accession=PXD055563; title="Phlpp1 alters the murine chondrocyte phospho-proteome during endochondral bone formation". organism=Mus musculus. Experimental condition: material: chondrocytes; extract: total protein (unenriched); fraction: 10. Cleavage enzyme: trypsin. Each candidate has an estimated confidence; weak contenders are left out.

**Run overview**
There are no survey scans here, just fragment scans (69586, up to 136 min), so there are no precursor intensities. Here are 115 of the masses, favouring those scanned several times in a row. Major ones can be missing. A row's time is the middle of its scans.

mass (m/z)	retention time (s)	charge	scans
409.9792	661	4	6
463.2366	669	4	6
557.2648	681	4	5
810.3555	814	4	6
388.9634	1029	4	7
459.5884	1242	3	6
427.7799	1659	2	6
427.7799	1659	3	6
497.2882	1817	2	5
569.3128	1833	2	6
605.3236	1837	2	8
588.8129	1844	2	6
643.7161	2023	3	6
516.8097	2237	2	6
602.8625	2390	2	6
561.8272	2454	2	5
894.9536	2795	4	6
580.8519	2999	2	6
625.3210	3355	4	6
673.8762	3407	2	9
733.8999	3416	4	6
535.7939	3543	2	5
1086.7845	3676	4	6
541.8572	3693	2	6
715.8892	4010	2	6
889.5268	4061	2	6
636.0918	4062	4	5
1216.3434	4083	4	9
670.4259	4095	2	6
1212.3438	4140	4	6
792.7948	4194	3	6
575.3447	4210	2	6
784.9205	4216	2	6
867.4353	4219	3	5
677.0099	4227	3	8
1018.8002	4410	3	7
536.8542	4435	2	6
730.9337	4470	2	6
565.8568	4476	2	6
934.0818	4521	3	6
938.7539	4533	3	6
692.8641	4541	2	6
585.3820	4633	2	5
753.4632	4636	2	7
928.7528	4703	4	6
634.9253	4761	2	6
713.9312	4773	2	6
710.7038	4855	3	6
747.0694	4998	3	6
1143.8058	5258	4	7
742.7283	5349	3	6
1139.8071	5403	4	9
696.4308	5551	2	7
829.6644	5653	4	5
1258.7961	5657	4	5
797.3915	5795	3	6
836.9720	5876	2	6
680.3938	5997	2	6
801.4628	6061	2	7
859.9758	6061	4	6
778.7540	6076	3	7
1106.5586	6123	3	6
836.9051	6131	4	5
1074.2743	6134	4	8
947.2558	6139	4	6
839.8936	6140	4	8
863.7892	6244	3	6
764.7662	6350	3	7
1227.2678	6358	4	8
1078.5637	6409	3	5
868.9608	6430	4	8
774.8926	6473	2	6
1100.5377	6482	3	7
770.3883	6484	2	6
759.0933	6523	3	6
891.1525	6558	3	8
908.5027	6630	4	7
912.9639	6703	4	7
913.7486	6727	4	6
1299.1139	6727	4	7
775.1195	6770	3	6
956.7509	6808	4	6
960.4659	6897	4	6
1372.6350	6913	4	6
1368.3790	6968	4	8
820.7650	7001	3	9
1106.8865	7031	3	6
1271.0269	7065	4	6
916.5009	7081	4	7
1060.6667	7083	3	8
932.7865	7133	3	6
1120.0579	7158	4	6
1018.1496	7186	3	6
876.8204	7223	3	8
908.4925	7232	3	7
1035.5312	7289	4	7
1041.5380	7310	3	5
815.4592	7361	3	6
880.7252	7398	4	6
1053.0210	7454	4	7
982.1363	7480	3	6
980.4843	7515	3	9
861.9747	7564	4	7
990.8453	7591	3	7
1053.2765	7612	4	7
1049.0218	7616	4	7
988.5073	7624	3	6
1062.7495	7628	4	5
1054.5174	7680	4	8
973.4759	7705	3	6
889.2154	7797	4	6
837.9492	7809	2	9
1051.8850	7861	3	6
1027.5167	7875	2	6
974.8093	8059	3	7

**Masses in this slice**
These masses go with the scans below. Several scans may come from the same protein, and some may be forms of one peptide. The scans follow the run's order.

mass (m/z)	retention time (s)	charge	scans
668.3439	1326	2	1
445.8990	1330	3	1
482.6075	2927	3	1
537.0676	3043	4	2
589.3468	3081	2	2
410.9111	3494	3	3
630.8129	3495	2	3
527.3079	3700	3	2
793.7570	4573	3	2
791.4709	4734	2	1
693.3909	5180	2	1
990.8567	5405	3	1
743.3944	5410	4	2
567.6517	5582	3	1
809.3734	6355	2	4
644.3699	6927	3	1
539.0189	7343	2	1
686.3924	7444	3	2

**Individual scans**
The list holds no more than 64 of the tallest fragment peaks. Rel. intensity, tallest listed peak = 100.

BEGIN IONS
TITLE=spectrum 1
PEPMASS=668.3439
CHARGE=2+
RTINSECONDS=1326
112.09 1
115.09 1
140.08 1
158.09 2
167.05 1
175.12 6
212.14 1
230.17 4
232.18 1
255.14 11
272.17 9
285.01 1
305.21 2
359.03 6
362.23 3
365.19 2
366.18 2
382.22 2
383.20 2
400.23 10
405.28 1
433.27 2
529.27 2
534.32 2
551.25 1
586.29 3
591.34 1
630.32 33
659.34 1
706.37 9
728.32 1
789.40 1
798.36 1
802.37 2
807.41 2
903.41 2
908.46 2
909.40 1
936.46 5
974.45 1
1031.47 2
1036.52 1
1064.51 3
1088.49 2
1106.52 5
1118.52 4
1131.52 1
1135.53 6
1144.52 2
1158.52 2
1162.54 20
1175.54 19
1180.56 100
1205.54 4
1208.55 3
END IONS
Peak annotations: 112.09 immonium R-NH3, 158.09 y1-NH3, 175.12 y1, 255.14 y2-NH3, 272.17 y2, 305.21 cleaved tag, 362.23 b1, 382.22 y3-H2O, 383.20 y3-NH3, 400.23 y3, 405.28 a2, 433.27 b2, 529.27 y4, 534.32 b3, 591.34 b4, 630.32 y5, 659.34 prec-H2O^2, 706.37 b5, 728.32 y6-NH3, 789.40 b6-H2O, 802.37 y7, 807.41 b6, 903.41 y8, 908.46 a7, 936.46 b7, 974.45 y9, 1036.52 a8, 1064.51 b8
Peptide: [TMTpro]-GATGDTEQPR [confident]
Protein: Deoxynucleotidyltransferase terminal-interacting protein 1 (Dnttip1, Q99LB0)

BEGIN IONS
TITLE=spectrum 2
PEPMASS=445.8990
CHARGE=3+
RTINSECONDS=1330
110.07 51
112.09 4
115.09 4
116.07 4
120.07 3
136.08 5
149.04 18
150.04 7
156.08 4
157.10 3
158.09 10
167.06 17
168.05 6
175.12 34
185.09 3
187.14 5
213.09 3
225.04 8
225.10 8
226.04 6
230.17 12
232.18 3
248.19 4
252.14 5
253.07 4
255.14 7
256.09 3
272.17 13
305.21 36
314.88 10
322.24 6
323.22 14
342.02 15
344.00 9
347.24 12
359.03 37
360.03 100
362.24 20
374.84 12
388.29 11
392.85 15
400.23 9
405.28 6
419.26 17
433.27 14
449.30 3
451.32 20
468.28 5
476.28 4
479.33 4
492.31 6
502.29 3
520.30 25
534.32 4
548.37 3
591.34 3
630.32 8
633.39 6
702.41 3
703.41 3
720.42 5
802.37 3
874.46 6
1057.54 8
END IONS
The same neutral mass as scan 1, in a different charge state and at about the same time. Shared peaks include scan 1's b2, b3, b4, y1, y2, y3, y5 and y7.
Peak annotations: 112.09 immonium R-NH3, 158.09 y1-NH3, 175.12 y1, 255.14 y2-NH3, 272.17 y2, 305.21 cleaved tag, 362.24 b1, 400.23 y3, 405.28 a2, 433.27 b2, 534.32 b3, 591.34 b4, 630.32 y5, 802.37 y7
Peptide: [TMTpro]-GATGDTEQPR [confident]
Protein: Deoxynucleotidyltransferase terminal-interacting protein 1 (Dnttip1, Q99LB0)

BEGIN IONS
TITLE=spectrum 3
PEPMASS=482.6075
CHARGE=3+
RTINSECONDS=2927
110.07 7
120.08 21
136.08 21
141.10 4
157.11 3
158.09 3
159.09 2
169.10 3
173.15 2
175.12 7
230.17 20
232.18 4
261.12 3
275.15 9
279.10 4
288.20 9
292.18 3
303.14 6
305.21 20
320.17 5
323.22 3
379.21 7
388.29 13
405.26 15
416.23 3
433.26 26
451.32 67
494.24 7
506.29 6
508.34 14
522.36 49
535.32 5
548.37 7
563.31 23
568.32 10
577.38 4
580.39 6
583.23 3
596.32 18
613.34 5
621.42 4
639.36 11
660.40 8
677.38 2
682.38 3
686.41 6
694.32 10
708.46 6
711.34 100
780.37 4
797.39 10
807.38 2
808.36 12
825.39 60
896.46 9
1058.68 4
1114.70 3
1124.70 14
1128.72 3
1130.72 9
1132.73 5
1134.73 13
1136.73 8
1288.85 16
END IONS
Peak annotations: 136.08 immonium Y, 279.10 internal YD, 292.18 a2, 303.14 b2-NH3, 305.21 cleaved tag, 320.17 b2, 405.26 a3, 416.23 b3-NH3, 433.26 b3, 451.32 y1, 522.36 y2, 568.32 a4, 596.32 b4, 621.42 y3, 694.32 b5-NH3, 711.34 b5, 797.39 a6, 807.38 b6-H2O, 808.36 b6-NH3, 825.39 b6
Peptide: RYIYDNVAK[TMTpro] [confident]
Protein: Reticulocalbin-1 (Rcn1, Q05186)

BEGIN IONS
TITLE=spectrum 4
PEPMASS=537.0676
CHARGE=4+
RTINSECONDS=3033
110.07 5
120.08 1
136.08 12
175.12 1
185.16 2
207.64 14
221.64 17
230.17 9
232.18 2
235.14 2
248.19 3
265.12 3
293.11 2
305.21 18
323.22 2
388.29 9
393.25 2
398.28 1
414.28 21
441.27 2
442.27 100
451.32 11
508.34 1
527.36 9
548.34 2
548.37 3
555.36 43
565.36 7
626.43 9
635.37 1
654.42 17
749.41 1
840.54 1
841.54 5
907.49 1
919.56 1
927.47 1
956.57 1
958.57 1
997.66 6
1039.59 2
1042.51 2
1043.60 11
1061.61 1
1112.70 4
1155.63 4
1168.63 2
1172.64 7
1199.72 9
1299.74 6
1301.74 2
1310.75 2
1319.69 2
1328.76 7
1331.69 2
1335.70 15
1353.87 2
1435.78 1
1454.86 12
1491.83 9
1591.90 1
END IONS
Peak annotations: 110.07 immonium H, 136.08 immonium Y, 221.64 b1^2, 265.12 internal YE-CO, 293.11 internal YE, 305.21 cleaved tag, 414.28 a1, 442.27 b1, 451.32 y1, 527.36 a2, 548.34 y2-NH3, 555.36 b2, 565.36 y2, 626.43 a3, 635.37 internal SDK[TMTpro], 654.42 b3, 749.41 internal SDK[TMTpro]N, 997.66 y3, 1112.70 y4, 1199.72 y5, 1310.75 y6-H2O, 1328.76 y6, 1491.83 y7
Peptide: [TMTpro]-HLVYESDK[TMTpro]NK[TMTpro] [confident]
Protein: Reticulocalbin-1 (Rcn1, Q05186)

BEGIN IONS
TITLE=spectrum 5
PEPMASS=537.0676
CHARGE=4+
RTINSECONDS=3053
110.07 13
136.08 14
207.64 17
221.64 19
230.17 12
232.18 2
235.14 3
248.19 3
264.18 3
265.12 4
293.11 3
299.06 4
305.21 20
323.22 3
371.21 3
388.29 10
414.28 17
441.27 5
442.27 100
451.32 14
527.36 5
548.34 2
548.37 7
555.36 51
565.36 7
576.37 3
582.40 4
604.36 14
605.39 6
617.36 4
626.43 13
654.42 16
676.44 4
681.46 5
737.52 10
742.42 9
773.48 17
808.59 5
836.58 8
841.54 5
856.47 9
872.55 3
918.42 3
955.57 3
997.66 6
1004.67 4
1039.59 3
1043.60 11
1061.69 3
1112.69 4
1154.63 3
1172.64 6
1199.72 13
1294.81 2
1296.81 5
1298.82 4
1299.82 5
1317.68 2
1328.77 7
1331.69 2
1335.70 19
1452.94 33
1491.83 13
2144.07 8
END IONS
Same precursor as scan 4 and at about the same time. The peaks in common include that scan's b3, y1, y2, y3, y4, y5, y6 and y7.
Peak annotations: 110.07 immonium H, 136.08 immonium Y, 221.64 b1^2, 265.12 internal YE-CO, 293.11 internal YE, 305.21 cleaved tag, 414.28 a1, 442.27 b1, 451.32 y1, 527.36 a2, 548.34 y2-NH3, 555.36 b2, 565.36 y2, 626.43 a3, 654.42 b3, 997.66 y3, 1112.69 y4, 1199.72 y5, 1328.77 y6, 1491.83 y7
Peptide: [TMTpro]-HLVYESDK[TMTpro]NK[TMTpro] [confident]
Protein: Reticulocalbin-1 (Rcn1, Q05186)

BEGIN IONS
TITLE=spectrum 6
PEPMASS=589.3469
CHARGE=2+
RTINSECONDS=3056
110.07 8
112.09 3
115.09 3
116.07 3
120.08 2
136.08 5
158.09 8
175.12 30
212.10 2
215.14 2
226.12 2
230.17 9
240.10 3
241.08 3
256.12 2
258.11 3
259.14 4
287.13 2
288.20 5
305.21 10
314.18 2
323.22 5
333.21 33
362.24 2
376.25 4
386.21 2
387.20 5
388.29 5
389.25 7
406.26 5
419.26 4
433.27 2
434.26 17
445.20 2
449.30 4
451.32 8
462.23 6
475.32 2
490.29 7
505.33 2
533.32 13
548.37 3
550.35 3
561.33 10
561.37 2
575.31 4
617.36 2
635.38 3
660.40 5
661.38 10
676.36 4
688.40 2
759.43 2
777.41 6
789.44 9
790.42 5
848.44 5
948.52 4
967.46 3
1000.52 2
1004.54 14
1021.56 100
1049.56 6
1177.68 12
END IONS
Peak annotations: 112.09 immonium R-NH3, 158.09 y1-NH3, 175.12 y1, 259.14 y2-NH3, 305.21 cleaved tag, 389.25 y3, 419.26 b1, 490.29 b2, 561.33 b3, 617.36 y5, 660.40 b4, 688.40 y6, 759.43 y7, 789.44 b5, 1177.68 prec
Peptide: [TMTpro]-NAAVELTR [confident]
Protein: Mothers against decapentaplegic homolog 3 (Smad3, Q8BUN5)

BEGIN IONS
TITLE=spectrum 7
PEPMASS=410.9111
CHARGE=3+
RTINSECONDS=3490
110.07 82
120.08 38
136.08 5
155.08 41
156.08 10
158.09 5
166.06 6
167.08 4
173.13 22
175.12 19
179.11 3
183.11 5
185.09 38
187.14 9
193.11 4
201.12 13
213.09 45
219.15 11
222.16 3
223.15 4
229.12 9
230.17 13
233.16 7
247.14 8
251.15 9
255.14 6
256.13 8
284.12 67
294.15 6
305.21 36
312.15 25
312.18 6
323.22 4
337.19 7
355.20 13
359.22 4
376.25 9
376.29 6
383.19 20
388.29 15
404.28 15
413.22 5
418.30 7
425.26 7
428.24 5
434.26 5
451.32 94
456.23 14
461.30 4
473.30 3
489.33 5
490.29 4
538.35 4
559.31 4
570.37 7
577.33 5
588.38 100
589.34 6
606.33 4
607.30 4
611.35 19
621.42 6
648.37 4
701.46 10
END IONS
Peak annotations: 110.07 immonium H, 158.09 y1-NH3, 175.12 y1, 305.21 cleaved tag, 312.18 y2, 376.29 a1, 404.28 b1, 425.26 y3, 538.35 y4
Peptide: [TMTpro]-VC[Carbamidomethyl]QLIHR isolated at M+1 [tentative]
Protein: HEAT repeat-containing protein 6 (Heatr6, Q6P1G0), if the peptide is right

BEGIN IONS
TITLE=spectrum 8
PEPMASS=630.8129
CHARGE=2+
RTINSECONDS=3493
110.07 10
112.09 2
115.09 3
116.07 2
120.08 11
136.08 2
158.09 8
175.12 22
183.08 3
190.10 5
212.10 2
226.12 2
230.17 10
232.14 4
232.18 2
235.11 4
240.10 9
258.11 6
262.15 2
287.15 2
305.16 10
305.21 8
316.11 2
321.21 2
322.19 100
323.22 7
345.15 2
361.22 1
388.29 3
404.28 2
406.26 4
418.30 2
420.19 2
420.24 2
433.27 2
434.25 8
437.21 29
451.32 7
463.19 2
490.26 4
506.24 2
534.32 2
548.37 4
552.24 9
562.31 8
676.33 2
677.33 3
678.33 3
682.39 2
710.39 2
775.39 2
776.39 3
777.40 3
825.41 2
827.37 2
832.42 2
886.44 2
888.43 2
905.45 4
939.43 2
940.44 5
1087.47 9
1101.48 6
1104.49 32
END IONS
Peak annotations: 112.09 immonium R-NH3, 120.08 immonium F, 158.09 y1-NH3, 175.12 y1, 305.16 y2-NH3, 305.21 cleaved tag, 322.19 y2, 406.26 a1, 420.19 y3-NH3, 434.25 b1, 437.21 y3, 534.32 a2, 552.24 y4, 562.31 b2, 827.37 y6, 939.43 b5
Peptide: [TMTpro]-EQFN[Deamidated]DFR [confident]
Protein: Reticulocalbin-1 (Rcn1, Q05186)

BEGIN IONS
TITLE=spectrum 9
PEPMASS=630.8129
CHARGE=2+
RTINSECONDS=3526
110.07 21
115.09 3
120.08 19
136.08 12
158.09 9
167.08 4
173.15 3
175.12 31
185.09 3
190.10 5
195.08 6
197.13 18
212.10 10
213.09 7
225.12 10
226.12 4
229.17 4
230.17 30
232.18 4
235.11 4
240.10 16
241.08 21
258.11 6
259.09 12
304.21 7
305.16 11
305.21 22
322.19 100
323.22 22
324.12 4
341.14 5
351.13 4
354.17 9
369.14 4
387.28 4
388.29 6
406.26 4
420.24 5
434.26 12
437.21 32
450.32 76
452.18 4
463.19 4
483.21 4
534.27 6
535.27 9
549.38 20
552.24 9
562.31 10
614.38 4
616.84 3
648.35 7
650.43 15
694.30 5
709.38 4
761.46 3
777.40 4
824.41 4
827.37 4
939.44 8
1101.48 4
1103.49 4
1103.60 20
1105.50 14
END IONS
Same precursor as scan 8. The peaks in common include that scan's b1, b2, b5, y1, y2, y3, y4 and y6.
Peak annotations: 120.08 immonium F, 158.09 y1-NH3, 175.12 y1, 305.16 y2-NH3, 305.21 cleaved tag, 322.19 y2, 406.26 a1, 434.26 b1, 437.21 y3, 552.24 y4, 562.31 b2, 709.38 b3, 824.41 b4, 827.37 y6, 939.44 b5
Peptide: [TMTpro]-EQFN[Deamidated]DFR [confident]
Protein: Reticulocalbin-1 (Rcn1, Q05186)

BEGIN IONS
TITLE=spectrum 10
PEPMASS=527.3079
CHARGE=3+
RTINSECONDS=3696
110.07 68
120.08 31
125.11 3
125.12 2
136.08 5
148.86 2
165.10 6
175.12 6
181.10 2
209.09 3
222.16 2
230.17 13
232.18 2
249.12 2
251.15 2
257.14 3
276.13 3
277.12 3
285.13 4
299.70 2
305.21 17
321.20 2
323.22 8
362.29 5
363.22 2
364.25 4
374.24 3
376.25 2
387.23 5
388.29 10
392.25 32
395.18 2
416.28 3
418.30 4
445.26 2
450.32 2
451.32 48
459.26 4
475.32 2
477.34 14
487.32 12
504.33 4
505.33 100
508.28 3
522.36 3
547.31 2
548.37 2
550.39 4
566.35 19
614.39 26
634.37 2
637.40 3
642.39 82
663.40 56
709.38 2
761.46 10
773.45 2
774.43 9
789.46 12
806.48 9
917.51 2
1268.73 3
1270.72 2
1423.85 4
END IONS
Peak annotations: 110.07 immonium H, 120.08 immonium F, 251.15 internal LH, 257.14 internal HF-CO, 276.13 internal FQ, 285.13 internal HF, 305.21 cleaved tag, 364.25 a1, 387.23 y4-H2O^2, 392.25 b1, 451.32 y1, 459.26 b5^2, 477.34 a2, 487.32 b2-H2O, 505.33 b2, 566.35 y2, 614.39 a3, 642.39 b3, 663.40 y3, 761.46 a4, 773.45 y4-H2O, 774.43 y4-NH3, 789.46 b4, 917.51 b5
Peptide: [TMTpro]-SLHFQPDK[TMTpro] [confident]
Protein: Scavenger receptor class B member 1 (Scarb1, Q61009)

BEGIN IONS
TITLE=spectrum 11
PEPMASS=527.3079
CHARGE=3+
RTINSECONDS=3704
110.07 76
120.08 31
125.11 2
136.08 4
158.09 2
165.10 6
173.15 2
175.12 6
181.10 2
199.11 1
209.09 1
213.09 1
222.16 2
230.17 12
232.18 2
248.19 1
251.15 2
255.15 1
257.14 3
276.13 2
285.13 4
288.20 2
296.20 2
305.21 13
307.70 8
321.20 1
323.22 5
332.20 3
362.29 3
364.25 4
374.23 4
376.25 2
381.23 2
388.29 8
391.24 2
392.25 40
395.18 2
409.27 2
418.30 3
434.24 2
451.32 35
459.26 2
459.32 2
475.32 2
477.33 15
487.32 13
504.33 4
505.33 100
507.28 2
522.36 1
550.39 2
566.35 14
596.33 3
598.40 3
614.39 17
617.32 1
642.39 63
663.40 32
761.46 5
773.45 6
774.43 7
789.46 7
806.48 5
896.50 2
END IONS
Same precursor as scan 10 and at about the same time. The peaks in common include that scan's b1, b2, b3, b4, b5^2, y1, y2 and y3.
Peak annotations: 110.07 immonium H, 120.08 immonium F, 213.09 internal PD, 251.15 internal LH, 257.14 internal HF-CO, 276.13 internal FQ, 285.13 internal HF, 305.21 cleaved tag, 332.20 y3^2, 364.25 a1, 392.25 b1, 451.32 y1, 459.26 b5^2, 477.33 a2, 487.32 b2-H2O, 505.33 b2, 566.35 y2, 614.39 a3, 642.39 b3, 663.40 y3, 761.46 a4, 773.45 y4-H2O, 774.43 y4-NH3, 789.46 b4
Peptide: [TMTpro]-SLHFQPDK[TMTpro] [confident]
Protein: Scavenger receptor class B member 1 (Scarb1, Q61009)

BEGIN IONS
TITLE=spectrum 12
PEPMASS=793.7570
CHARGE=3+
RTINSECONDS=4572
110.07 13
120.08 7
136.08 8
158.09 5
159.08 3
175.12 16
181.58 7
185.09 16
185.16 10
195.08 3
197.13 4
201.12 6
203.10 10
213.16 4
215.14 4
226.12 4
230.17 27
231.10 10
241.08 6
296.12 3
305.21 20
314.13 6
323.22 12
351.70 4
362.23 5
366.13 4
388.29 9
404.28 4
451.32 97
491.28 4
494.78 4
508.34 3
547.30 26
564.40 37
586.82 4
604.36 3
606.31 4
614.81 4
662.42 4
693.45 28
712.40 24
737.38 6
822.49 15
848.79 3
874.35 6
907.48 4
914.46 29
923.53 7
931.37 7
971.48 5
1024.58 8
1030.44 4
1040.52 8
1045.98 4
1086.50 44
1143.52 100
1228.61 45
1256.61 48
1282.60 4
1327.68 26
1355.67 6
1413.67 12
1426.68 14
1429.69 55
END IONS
Peak annotations: 185.09 internal TT-H2O, 185.16 a2, 201.12 internal VT, 203.10 internal TT, 213.16 b2, 231.10 internal TE, 305.21 cleaved tag, 451.32 y1, 564.40 y2, 693.45 y3, 712.40 b6, 822.49 y4, 914.46 b8, 923.53 y5, 971.48 b9, 1024.58 y6, 1086.50 b10, 1143.52 b11, 1228.61 a12, 1256.61 b12, 1327.68 a13, 1355.67 b13
Peptide: IVDRIDSDGDGLVTTEELK[TMTpro] [confident]
Protein: Reticulocalbin-1 (Rcn1, Q05186)

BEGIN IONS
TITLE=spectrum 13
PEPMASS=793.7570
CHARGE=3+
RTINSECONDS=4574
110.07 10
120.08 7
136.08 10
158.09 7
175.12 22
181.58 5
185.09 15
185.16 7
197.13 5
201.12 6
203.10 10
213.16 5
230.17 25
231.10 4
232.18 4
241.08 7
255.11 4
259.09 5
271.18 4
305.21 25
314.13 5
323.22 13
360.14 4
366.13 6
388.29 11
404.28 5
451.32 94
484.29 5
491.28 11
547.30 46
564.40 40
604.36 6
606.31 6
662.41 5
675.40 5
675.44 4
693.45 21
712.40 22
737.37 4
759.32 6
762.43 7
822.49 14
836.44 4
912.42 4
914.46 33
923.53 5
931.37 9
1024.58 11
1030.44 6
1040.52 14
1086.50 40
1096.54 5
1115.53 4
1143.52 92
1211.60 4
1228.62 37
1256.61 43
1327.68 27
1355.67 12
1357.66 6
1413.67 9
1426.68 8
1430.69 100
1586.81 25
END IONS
Same precursor as scan 12 and at about the same time. Recurring here: scan 12's b12, b13, y1, y2, y3, y4, y5 and y6.
Peak annotations: 185.09 internal TT-H2O, 185.16 a2, 201.12 internal VT, 203.10 internal TT, 213.16 b2, 231.10 internal TE, 241.08 internal EE-H2O, 259.09 internal EE, 305.21 cleaved tag, 360.14 internal TEE, 451.32 y1, 484.29 b4, 564.40 y2, 675.44 y3-H2O, 693.45 y3, 712.40 b6, 822.49 y4, 914.46 b8, 923.53 y5, 1024.58 y6, 1086.50 b10, 1115.53 a11, 1143.52 b11, 1228.62 a12, 1256.61 b12, 1327.68 a13, 1355.67 b13
Peptide: IVDRIDSDGDGLVTTEELK[TMTpro] [confident]
Protein: Reticulocalbin-1 (Rcn1, Q05186)

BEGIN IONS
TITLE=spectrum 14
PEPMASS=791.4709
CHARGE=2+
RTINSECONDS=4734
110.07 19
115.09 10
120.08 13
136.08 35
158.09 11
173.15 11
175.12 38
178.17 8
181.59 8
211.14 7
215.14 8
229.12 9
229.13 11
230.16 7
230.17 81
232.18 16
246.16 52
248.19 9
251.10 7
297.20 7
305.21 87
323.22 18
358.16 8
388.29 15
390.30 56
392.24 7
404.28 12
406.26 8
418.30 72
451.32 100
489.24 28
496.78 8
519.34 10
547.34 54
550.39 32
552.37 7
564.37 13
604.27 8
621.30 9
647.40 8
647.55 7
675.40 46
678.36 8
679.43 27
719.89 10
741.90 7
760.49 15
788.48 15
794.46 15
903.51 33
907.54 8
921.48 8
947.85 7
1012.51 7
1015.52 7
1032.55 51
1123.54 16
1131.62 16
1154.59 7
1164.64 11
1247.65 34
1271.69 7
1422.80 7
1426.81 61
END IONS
Peak annotations: 229.12 internal LD, 305.21 cleaved tag, 358.16 internal LDE, 390.30 a1, 418.30 b1, 451.32 y1, 519.34 a2, 547.34 b2, 550.39 y2, 647.40 a3, 675.40 b3, 679.43 y3, 760.49 a4, 788.48 b4, 794.46 y4, 903.51 b5, 907.54 y5, 1015.52 b6-NH3, 1032.55 b6, 1131.62 b7, 1164.64 y7
Peptide: [TMTpro]-IEQLDEVK[TMTpro] [confident]
Protein: Nischarin (Nisch, Q80TM9)

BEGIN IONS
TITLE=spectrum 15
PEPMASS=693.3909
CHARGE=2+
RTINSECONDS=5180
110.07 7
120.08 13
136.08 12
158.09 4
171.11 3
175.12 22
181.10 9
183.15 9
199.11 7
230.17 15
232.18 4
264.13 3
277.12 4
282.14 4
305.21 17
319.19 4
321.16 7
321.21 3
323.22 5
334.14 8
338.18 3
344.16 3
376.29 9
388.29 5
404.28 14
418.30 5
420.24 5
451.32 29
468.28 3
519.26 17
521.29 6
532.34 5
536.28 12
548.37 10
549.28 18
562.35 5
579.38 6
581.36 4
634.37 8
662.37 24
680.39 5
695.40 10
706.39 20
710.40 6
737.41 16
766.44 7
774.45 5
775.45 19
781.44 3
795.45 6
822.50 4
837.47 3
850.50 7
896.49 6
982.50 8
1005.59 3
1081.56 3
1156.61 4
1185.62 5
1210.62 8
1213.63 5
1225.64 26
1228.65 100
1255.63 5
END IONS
Peak annotations: 120.08 immonium F, 136.08 immonium Y, 158.09 y1-NH3, 175.12 y1, 305.21 cleaved tag, 321.16 y2-NH3, 334.14 internal FEG, 338.18 y2, 376.29 a1, 404.28 b1, 519.26 y4-NH3, 536.28 y4, 680.39 b3, 706.39 y6, 737.41 b4, 822.50 a5, 850.50 b5, 982.50 y8
Peptide: [TMTpro]-VFEGIPTYR [confident]
Protein: Scavenger receptor class B member 1 (Scarb1, Q61009)
Probably co-isolated: [TMTpro]-DEILPTTPISEQK[TMTpro], 3+, precursor 693.73. Ions: 451.32 y1, 549.28 b2, 579.38 y2, 662.37 b3, 775.45 b4, 795.45 y4, 1005.59 y6

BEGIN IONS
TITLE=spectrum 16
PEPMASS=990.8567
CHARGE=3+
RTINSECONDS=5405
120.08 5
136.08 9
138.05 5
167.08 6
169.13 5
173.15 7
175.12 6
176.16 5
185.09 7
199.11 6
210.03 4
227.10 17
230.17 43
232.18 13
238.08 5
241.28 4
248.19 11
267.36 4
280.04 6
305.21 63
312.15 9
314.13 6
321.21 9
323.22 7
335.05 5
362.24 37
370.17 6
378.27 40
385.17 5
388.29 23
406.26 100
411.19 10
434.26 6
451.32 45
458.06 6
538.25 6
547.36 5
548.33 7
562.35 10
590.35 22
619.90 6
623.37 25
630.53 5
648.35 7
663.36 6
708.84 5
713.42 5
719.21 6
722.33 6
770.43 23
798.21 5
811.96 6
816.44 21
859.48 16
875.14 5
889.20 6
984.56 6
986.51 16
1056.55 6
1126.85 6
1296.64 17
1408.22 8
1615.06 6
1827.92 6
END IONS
Peak annotations: 120.08 immonium F, 136.08 immonium Y, 167.08 internal PS-H2O, 185.09 internal PS, 199.11 internal PE-CO, 227.10 internal PE, 305.21 cleaved tag, 312.15 internal PVD, 314.13 internal SPE, 378.27 a1, 406.26 b1, 411.19 internal PSPE, 451.32 y1, 538.25 internal PEPVD, 548.33 y2-H2O, 562.35 a3, 590.35 b3, 623.37 y3, 663.36 internal DK[TMTpro]D, 770.43 y4, 816.44 b5, 859.48 internal PVDK[TMTpro]D, 986.51 y6, 1296.64 y8
Peptide: [TMTpro]-TPSPEPVDK[TMTpro]DFYSEFGDK[TMTpro] [fairly confident]
Protein: Nischarin (Nisch, Q80TM9)

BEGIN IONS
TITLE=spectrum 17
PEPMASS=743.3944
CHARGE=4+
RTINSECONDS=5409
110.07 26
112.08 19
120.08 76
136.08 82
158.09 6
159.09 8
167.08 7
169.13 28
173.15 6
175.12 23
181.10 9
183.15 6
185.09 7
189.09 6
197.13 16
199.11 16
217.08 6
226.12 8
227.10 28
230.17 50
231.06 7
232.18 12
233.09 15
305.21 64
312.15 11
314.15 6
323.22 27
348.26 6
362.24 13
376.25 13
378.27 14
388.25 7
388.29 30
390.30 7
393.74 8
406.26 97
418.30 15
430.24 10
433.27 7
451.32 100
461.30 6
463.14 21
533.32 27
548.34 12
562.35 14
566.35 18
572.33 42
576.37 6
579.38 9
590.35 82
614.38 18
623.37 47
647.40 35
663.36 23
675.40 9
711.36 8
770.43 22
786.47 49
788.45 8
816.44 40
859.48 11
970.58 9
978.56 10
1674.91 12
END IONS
Same neutral mass as scan 16, at another charge and at about the same time. The peaks in common include scan 16's b1, b3, b5, y1, y3 and y4.
Peak annotations: 120.08 immonium F, 136.08 immonium Y, 167.08 internal PS-H2O, 169.13 internal PV-CO, 185.09 internal PS, 189.09 internal SE-CO, 197.13 internal PV, 199.11 internal PE-CO, 217.08 internal SE, 227.10 internal PE, 305.21 cleaved tag, 312.15 internal PVD, 378.27 a1, 406.26 b1, 451.32 y1, 548.34 y2-H2O, 562.35 a3, 566.35 y2, 572.33 b3-H2O, 590.35 b3, 623.37 y3, 647.40 internal VDK[TMTpro], 663.36 internal DK[TMTpro]D, 770.43 y4, 788.45 a5, 816.44 b5, 859.48 internal PVDK[TMTpro]D, 1674.91 b10
Peptide: [TMTpro]-TPSPEPVDK[TMTpro]DFYSEFGDK[TMTpro] [fairly confident]
Protein: Nischarin (Nisch, Q80TM9)

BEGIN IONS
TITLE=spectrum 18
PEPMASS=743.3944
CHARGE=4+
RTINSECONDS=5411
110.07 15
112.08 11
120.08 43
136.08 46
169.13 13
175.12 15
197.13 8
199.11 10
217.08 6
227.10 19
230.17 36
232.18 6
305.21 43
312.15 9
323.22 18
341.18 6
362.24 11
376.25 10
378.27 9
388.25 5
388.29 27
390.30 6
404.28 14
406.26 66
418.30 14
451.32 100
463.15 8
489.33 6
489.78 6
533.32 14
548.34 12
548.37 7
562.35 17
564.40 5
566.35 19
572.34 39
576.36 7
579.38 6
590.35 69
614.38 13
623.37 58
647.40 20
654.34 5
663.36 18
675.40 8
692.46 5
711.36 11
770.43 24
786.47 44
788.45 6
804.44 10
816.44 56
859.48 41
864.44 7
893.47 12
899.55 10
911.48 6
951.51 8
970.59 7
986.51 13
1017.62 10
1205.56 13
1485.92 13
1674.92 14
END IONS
The same precursor as scan 17 and at about the same time. Shared peaks include scan 17's b1, b3, b5, b10, y1, y2, y3 and y4.
Peak annotations: 120.08 immonium F, 136.08 immonium Y, 169.13 internal PV-CO, 197.13 internal PV, 199.11 internal PE-CO, 217.08 internal SE, 227.10 internal PE, 305.21 cleaved tag, 312.15 internal PVD, 378.27 a1, 406.26 b1, 451.32 y1, 548.34 y2-H2O, 562.35 a3, 566.35 y2, 572.34 b3-H2O, 590.35 b3, 623.37 y3, 647.40 internal VDK[TMTpro], 663.36 internal DK[TMTpro]D, 770.43 y4, 788.45 a5, 816.44 b5, 859.48 internal PVDK[TMTpro]D, 986.51 y6, 1674.92 b10
Peptide: [TMTpro]-TPSPEPVDK[TMTpro]DFYSEFGDK[TMTpro] [confident]
Protein: Nischarin (Nisch, Q80TM9)

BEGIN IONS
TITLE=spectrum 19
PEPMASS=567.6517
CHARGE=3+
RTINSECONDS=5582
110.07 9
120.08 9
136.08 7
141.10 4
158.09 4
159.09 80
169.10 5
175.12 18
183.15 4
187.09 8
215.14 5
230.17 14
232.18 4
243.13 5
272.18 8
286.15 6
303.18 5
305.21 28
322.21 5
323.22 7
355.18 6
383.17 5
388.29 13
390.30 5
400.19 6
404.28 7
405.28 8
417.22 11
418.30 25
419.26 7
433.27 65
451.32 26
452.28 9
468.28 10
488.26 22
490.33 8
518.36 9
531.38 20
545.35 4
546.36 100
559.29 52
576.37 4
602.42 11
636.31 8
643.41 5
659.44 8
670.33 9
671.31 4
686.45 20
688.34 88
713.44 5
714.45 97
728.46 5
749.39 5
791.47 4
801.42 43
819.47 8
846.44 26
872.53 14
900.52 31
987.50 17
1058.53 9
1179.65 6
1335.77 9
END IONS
Peak annotations: 141.10 internal PA-CO, 158.09 y1-NH3, 159.09 immonium W, 169.10 internal PA, 175.12 y1, 215.14 internal IE-CO, 243.13 internal IE, 286.15 y2-NH3, 303.18 y2, 305.21 cleaved tag, 355.18 internal PAW, 400.19 y3-NH3, 405.28 a1, 417.22 y3, 433.27 b1, 488.26 y4, 518.36 a2, 546.36 b2, 559.29 y5, 643.41 b3, 670.33 y6-H2O, 671.31 y6-NH3, 686.45 a4, 688.34 y6, 714.45 b4, 801.42 y7, 872.53 a5, 900.52 b5, 987.50 y8, 1058.53 y9
Peptide: [TMTpro]-QLPAWIEAANQR [confident]
Protein: Nischarin (Nisch, Q80TM9)

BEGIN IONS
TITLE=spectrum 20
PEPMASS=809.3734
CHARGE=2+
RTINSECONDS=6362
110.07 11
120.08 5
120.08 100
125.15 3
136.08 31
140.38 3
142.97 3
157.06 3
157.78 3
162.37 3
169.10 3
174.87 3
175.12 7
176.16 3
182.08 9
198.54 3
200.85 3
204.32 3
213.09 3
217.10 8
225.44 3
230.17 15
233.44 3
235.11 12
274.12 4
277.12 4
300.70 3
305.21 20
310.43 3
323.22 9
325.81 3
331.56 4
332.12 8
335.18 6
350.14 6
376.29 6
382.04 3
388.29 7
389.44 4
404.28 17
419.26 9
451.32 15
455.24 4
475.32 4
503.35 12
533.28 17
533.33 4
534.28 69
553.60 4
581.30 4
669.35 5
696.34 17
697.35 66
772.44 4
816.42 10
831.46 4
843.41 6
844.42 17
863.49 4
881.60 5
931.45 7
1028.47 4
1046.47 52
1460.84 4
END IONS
Peak annotations: none
Peptide: no peptide assigned

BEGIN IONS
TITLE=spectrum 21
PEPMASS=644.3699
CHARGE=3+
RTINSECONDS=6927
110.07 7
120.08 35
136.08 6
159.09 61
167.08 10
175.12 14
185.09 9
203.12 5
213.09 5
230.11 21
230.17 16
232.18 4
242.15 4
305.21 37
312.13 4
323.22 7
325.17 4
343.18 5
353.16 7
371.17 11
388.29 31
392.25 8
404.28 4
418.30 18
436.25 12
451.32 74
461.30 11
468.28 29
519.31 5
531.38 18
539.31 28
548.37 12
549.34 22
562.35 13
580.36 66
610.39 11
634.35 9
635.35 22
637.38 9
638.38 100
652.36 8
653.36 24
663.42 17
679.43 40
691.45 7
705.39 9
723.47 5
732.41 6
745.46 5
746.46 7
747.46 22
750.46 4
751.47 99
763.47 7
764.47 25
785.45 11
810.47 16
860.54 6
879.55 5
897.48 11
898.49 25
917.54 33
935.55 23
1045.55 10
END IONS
Peak annotations: 120.08 immonium F, 159.09 immonium W, 167.08 internal PS-H2O, 185.09 internal PS, 305.21 cleaved tag, 353.16 internal PSW-H2O, 371.17 internal PSW, 392.25 b1, 451.32 y1, 539.31 b2, 562.35 y2-H2O, 580.36 y2, 610.39 a3, 638.38 b3, 679.43 y3, 723.47 a4, 751.47 b4, 810.47 y4, 917.54 b6-H2O, 935.55 b6
Peptide: [TMTpro]-SFVLPSWMVEK[TMTpro] [confident]
Protein: Deoxynucleotidyltransferase terminal-interacting protein 1 (Dnttip1, Q99LB0)

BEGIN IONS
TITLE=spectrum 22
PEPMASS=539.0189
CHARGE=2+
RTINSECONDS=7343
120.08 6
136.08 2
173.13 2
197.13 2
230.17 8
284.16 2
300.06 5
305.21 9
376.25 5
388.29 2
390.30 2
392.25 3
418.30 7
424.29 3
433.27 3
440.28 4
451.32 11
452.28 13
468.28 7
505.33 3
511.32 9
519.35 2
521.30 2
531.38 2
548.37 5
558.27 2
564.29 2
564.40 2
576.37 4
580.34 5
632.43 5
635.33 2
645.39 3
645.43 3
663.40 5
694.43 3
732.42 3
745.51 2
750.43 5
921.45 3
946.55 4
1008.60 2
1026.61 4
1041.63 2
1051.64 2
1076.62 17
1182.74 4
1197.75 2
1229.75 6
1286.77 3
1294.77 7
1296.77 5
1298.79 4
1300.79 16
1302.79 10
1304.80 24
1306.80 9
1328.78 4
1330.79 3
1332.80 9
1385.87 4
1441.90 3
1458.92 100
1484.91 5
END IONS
Peak annotations: none
Peptide: no confident match

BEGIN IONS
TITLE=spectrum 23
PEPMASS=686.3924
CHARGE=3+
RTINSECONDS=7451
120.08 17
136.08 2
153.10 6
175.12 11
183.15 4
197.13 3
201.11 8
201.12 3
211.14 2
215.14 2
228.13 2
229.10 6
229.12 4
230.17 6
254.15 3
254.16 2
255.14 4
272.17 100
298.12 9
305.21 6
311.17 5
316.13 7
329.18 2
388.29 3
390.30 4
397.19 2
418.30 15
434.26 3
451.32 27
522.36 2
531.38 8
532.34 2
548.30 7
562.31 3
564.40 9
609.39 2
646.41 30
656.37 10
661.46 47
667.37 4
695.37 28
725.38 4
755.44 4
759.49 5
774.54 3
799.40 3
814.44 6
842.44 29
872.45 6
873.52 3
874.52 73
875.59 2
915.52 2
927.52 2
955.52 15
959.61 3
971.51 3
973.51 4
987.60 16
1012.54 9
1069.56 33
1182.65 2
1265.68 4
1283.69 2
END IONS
Peak annotations: 175.12 y1, 183.15 internal IP-CO, 201.11 internal PM-CO, 201.12 internal LD-CO, 211.14 internal IP, 229.10 internal PM, 229.12 internal LD, 254.16 y2-H2O, 255.14 y2-NH3, 272.17 y2, 298.12 internal PMS-H2O, 305.21 cleaved tag, 316.13 internal PMS, 390.30 a1, 418.30 b1, 531.38 b2, 646.41 b3, 656.37 y6, 755.44 y7, 759.49 b4, 874.52 b5, 959.61 a6, 973.51 y9, 987.60 b6
Peptide: [TMTpro]-ILDIDIPMSVGVIDPR [confident]
Protein: Alpha-globin transcription factor CP2 (Tfcp2, Q9ERA0)
Probably co-isolated: [TMTpro]-ENFFLGGITLPLK[TMTpro], 3+, precursor 686.41. Ions: 451.32 y1, 548.30 b2, 564.40 y2, 661.46 y3, 695.37 b3, 774.54 y4, 842.44 b4, 875.59 y5, 955.52 b5, 1012.54 b6, 1069.56 b7, 1182.65 b8, 1283.69 b9

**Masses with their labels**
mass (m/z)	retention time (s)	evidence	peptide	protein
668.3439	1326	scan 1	[TMTpro]-GATGDTEQPR	Dnttip1
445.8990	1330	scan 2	[TMTpro]-GATGDTEQPR	Dnttip1
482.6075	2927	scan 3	RYIYDNVAK[TMTpro]	Rcn1
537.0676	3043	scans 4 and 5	[TMTpro]-HLVYESDK[TMTpro]NK[TMTpro]	Rcn1
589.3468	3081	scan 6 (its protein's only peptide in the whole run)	[TMTpro]-NAAVELTR	Smad3 (rests on one peptide)
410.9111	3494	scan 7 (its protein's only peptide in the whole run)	[TMTpro]-VC[Carbamidomethyl]QLIHR isolated at M+1 (uncertain)	Heatr6, if the peptide is right (rests on one peptide)
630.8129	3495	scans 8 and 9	[TMTpro]-EQFN[Deamidated]DFR	Rcn1
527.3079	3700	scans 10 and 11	[TMTpro]-SLHFQPDK[TMTpro]	Scarb1
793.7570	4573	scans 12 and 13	IVDRIDSDGDGLVTTEELK[TMTpro]	Rcn1
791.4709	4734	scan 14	[TMTpro]-IEQLDEVK[TMTpro]	Nisch
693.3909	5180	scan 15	[TMTpro]-VFEGIPTYR	Scarb1
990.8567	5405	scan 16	[TMTpro]-TPSPEPVDK[TMTpro]DFYSEFGDK[TMTpro]	Nisch
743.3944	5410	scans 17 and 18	[TMTpro]-TPSPEPVDK[TMTpro]DFYSEFGDK[TMTpro]	Nisch
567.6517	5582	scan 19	[TMTpro]-QLPAWIEAANQR	Nisch
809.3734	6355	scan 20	unknown	-
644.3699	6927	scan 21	[TMTpro]-SFVLPSWMVEK[TMTpro]	Dnttip1
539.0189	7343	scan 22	unknown	-
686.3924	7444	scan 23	[TMTpro]-ILDIDIPMSVGVIDPR	Tfcp2

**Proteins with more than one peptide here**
- Scans 1, 2 and 21: 2 peptides of Deoxynucleotidyltransferase terminal-interacting protein 1 (Dnttip1, Q99LB0). These scans cover residues 2-11 and 295-305 of its 328 residues.
- Scans 3, 4, 5, 8, 9, 12 and 13: 4 peptides of Reticulocalbin-1 (Rcn1, Q05186). These scans cover residues 81-99, 108-116, 244-250 and 281-290 of its 325 residues.
- Scans 10, 11 and 15: 2 peptides of Scavenger receptor class B member 1 (Scarb1, Q61009). These scans cover residues 118-125 and 292-300 of its 509 residues.
- Scans 14, 16, 17, 18 and 19: 3 peptides of Nischarin (Nisch, Q80TM9). These scans cover residues 391-398, 619-630 and 1371-1388 of its 1593 residues.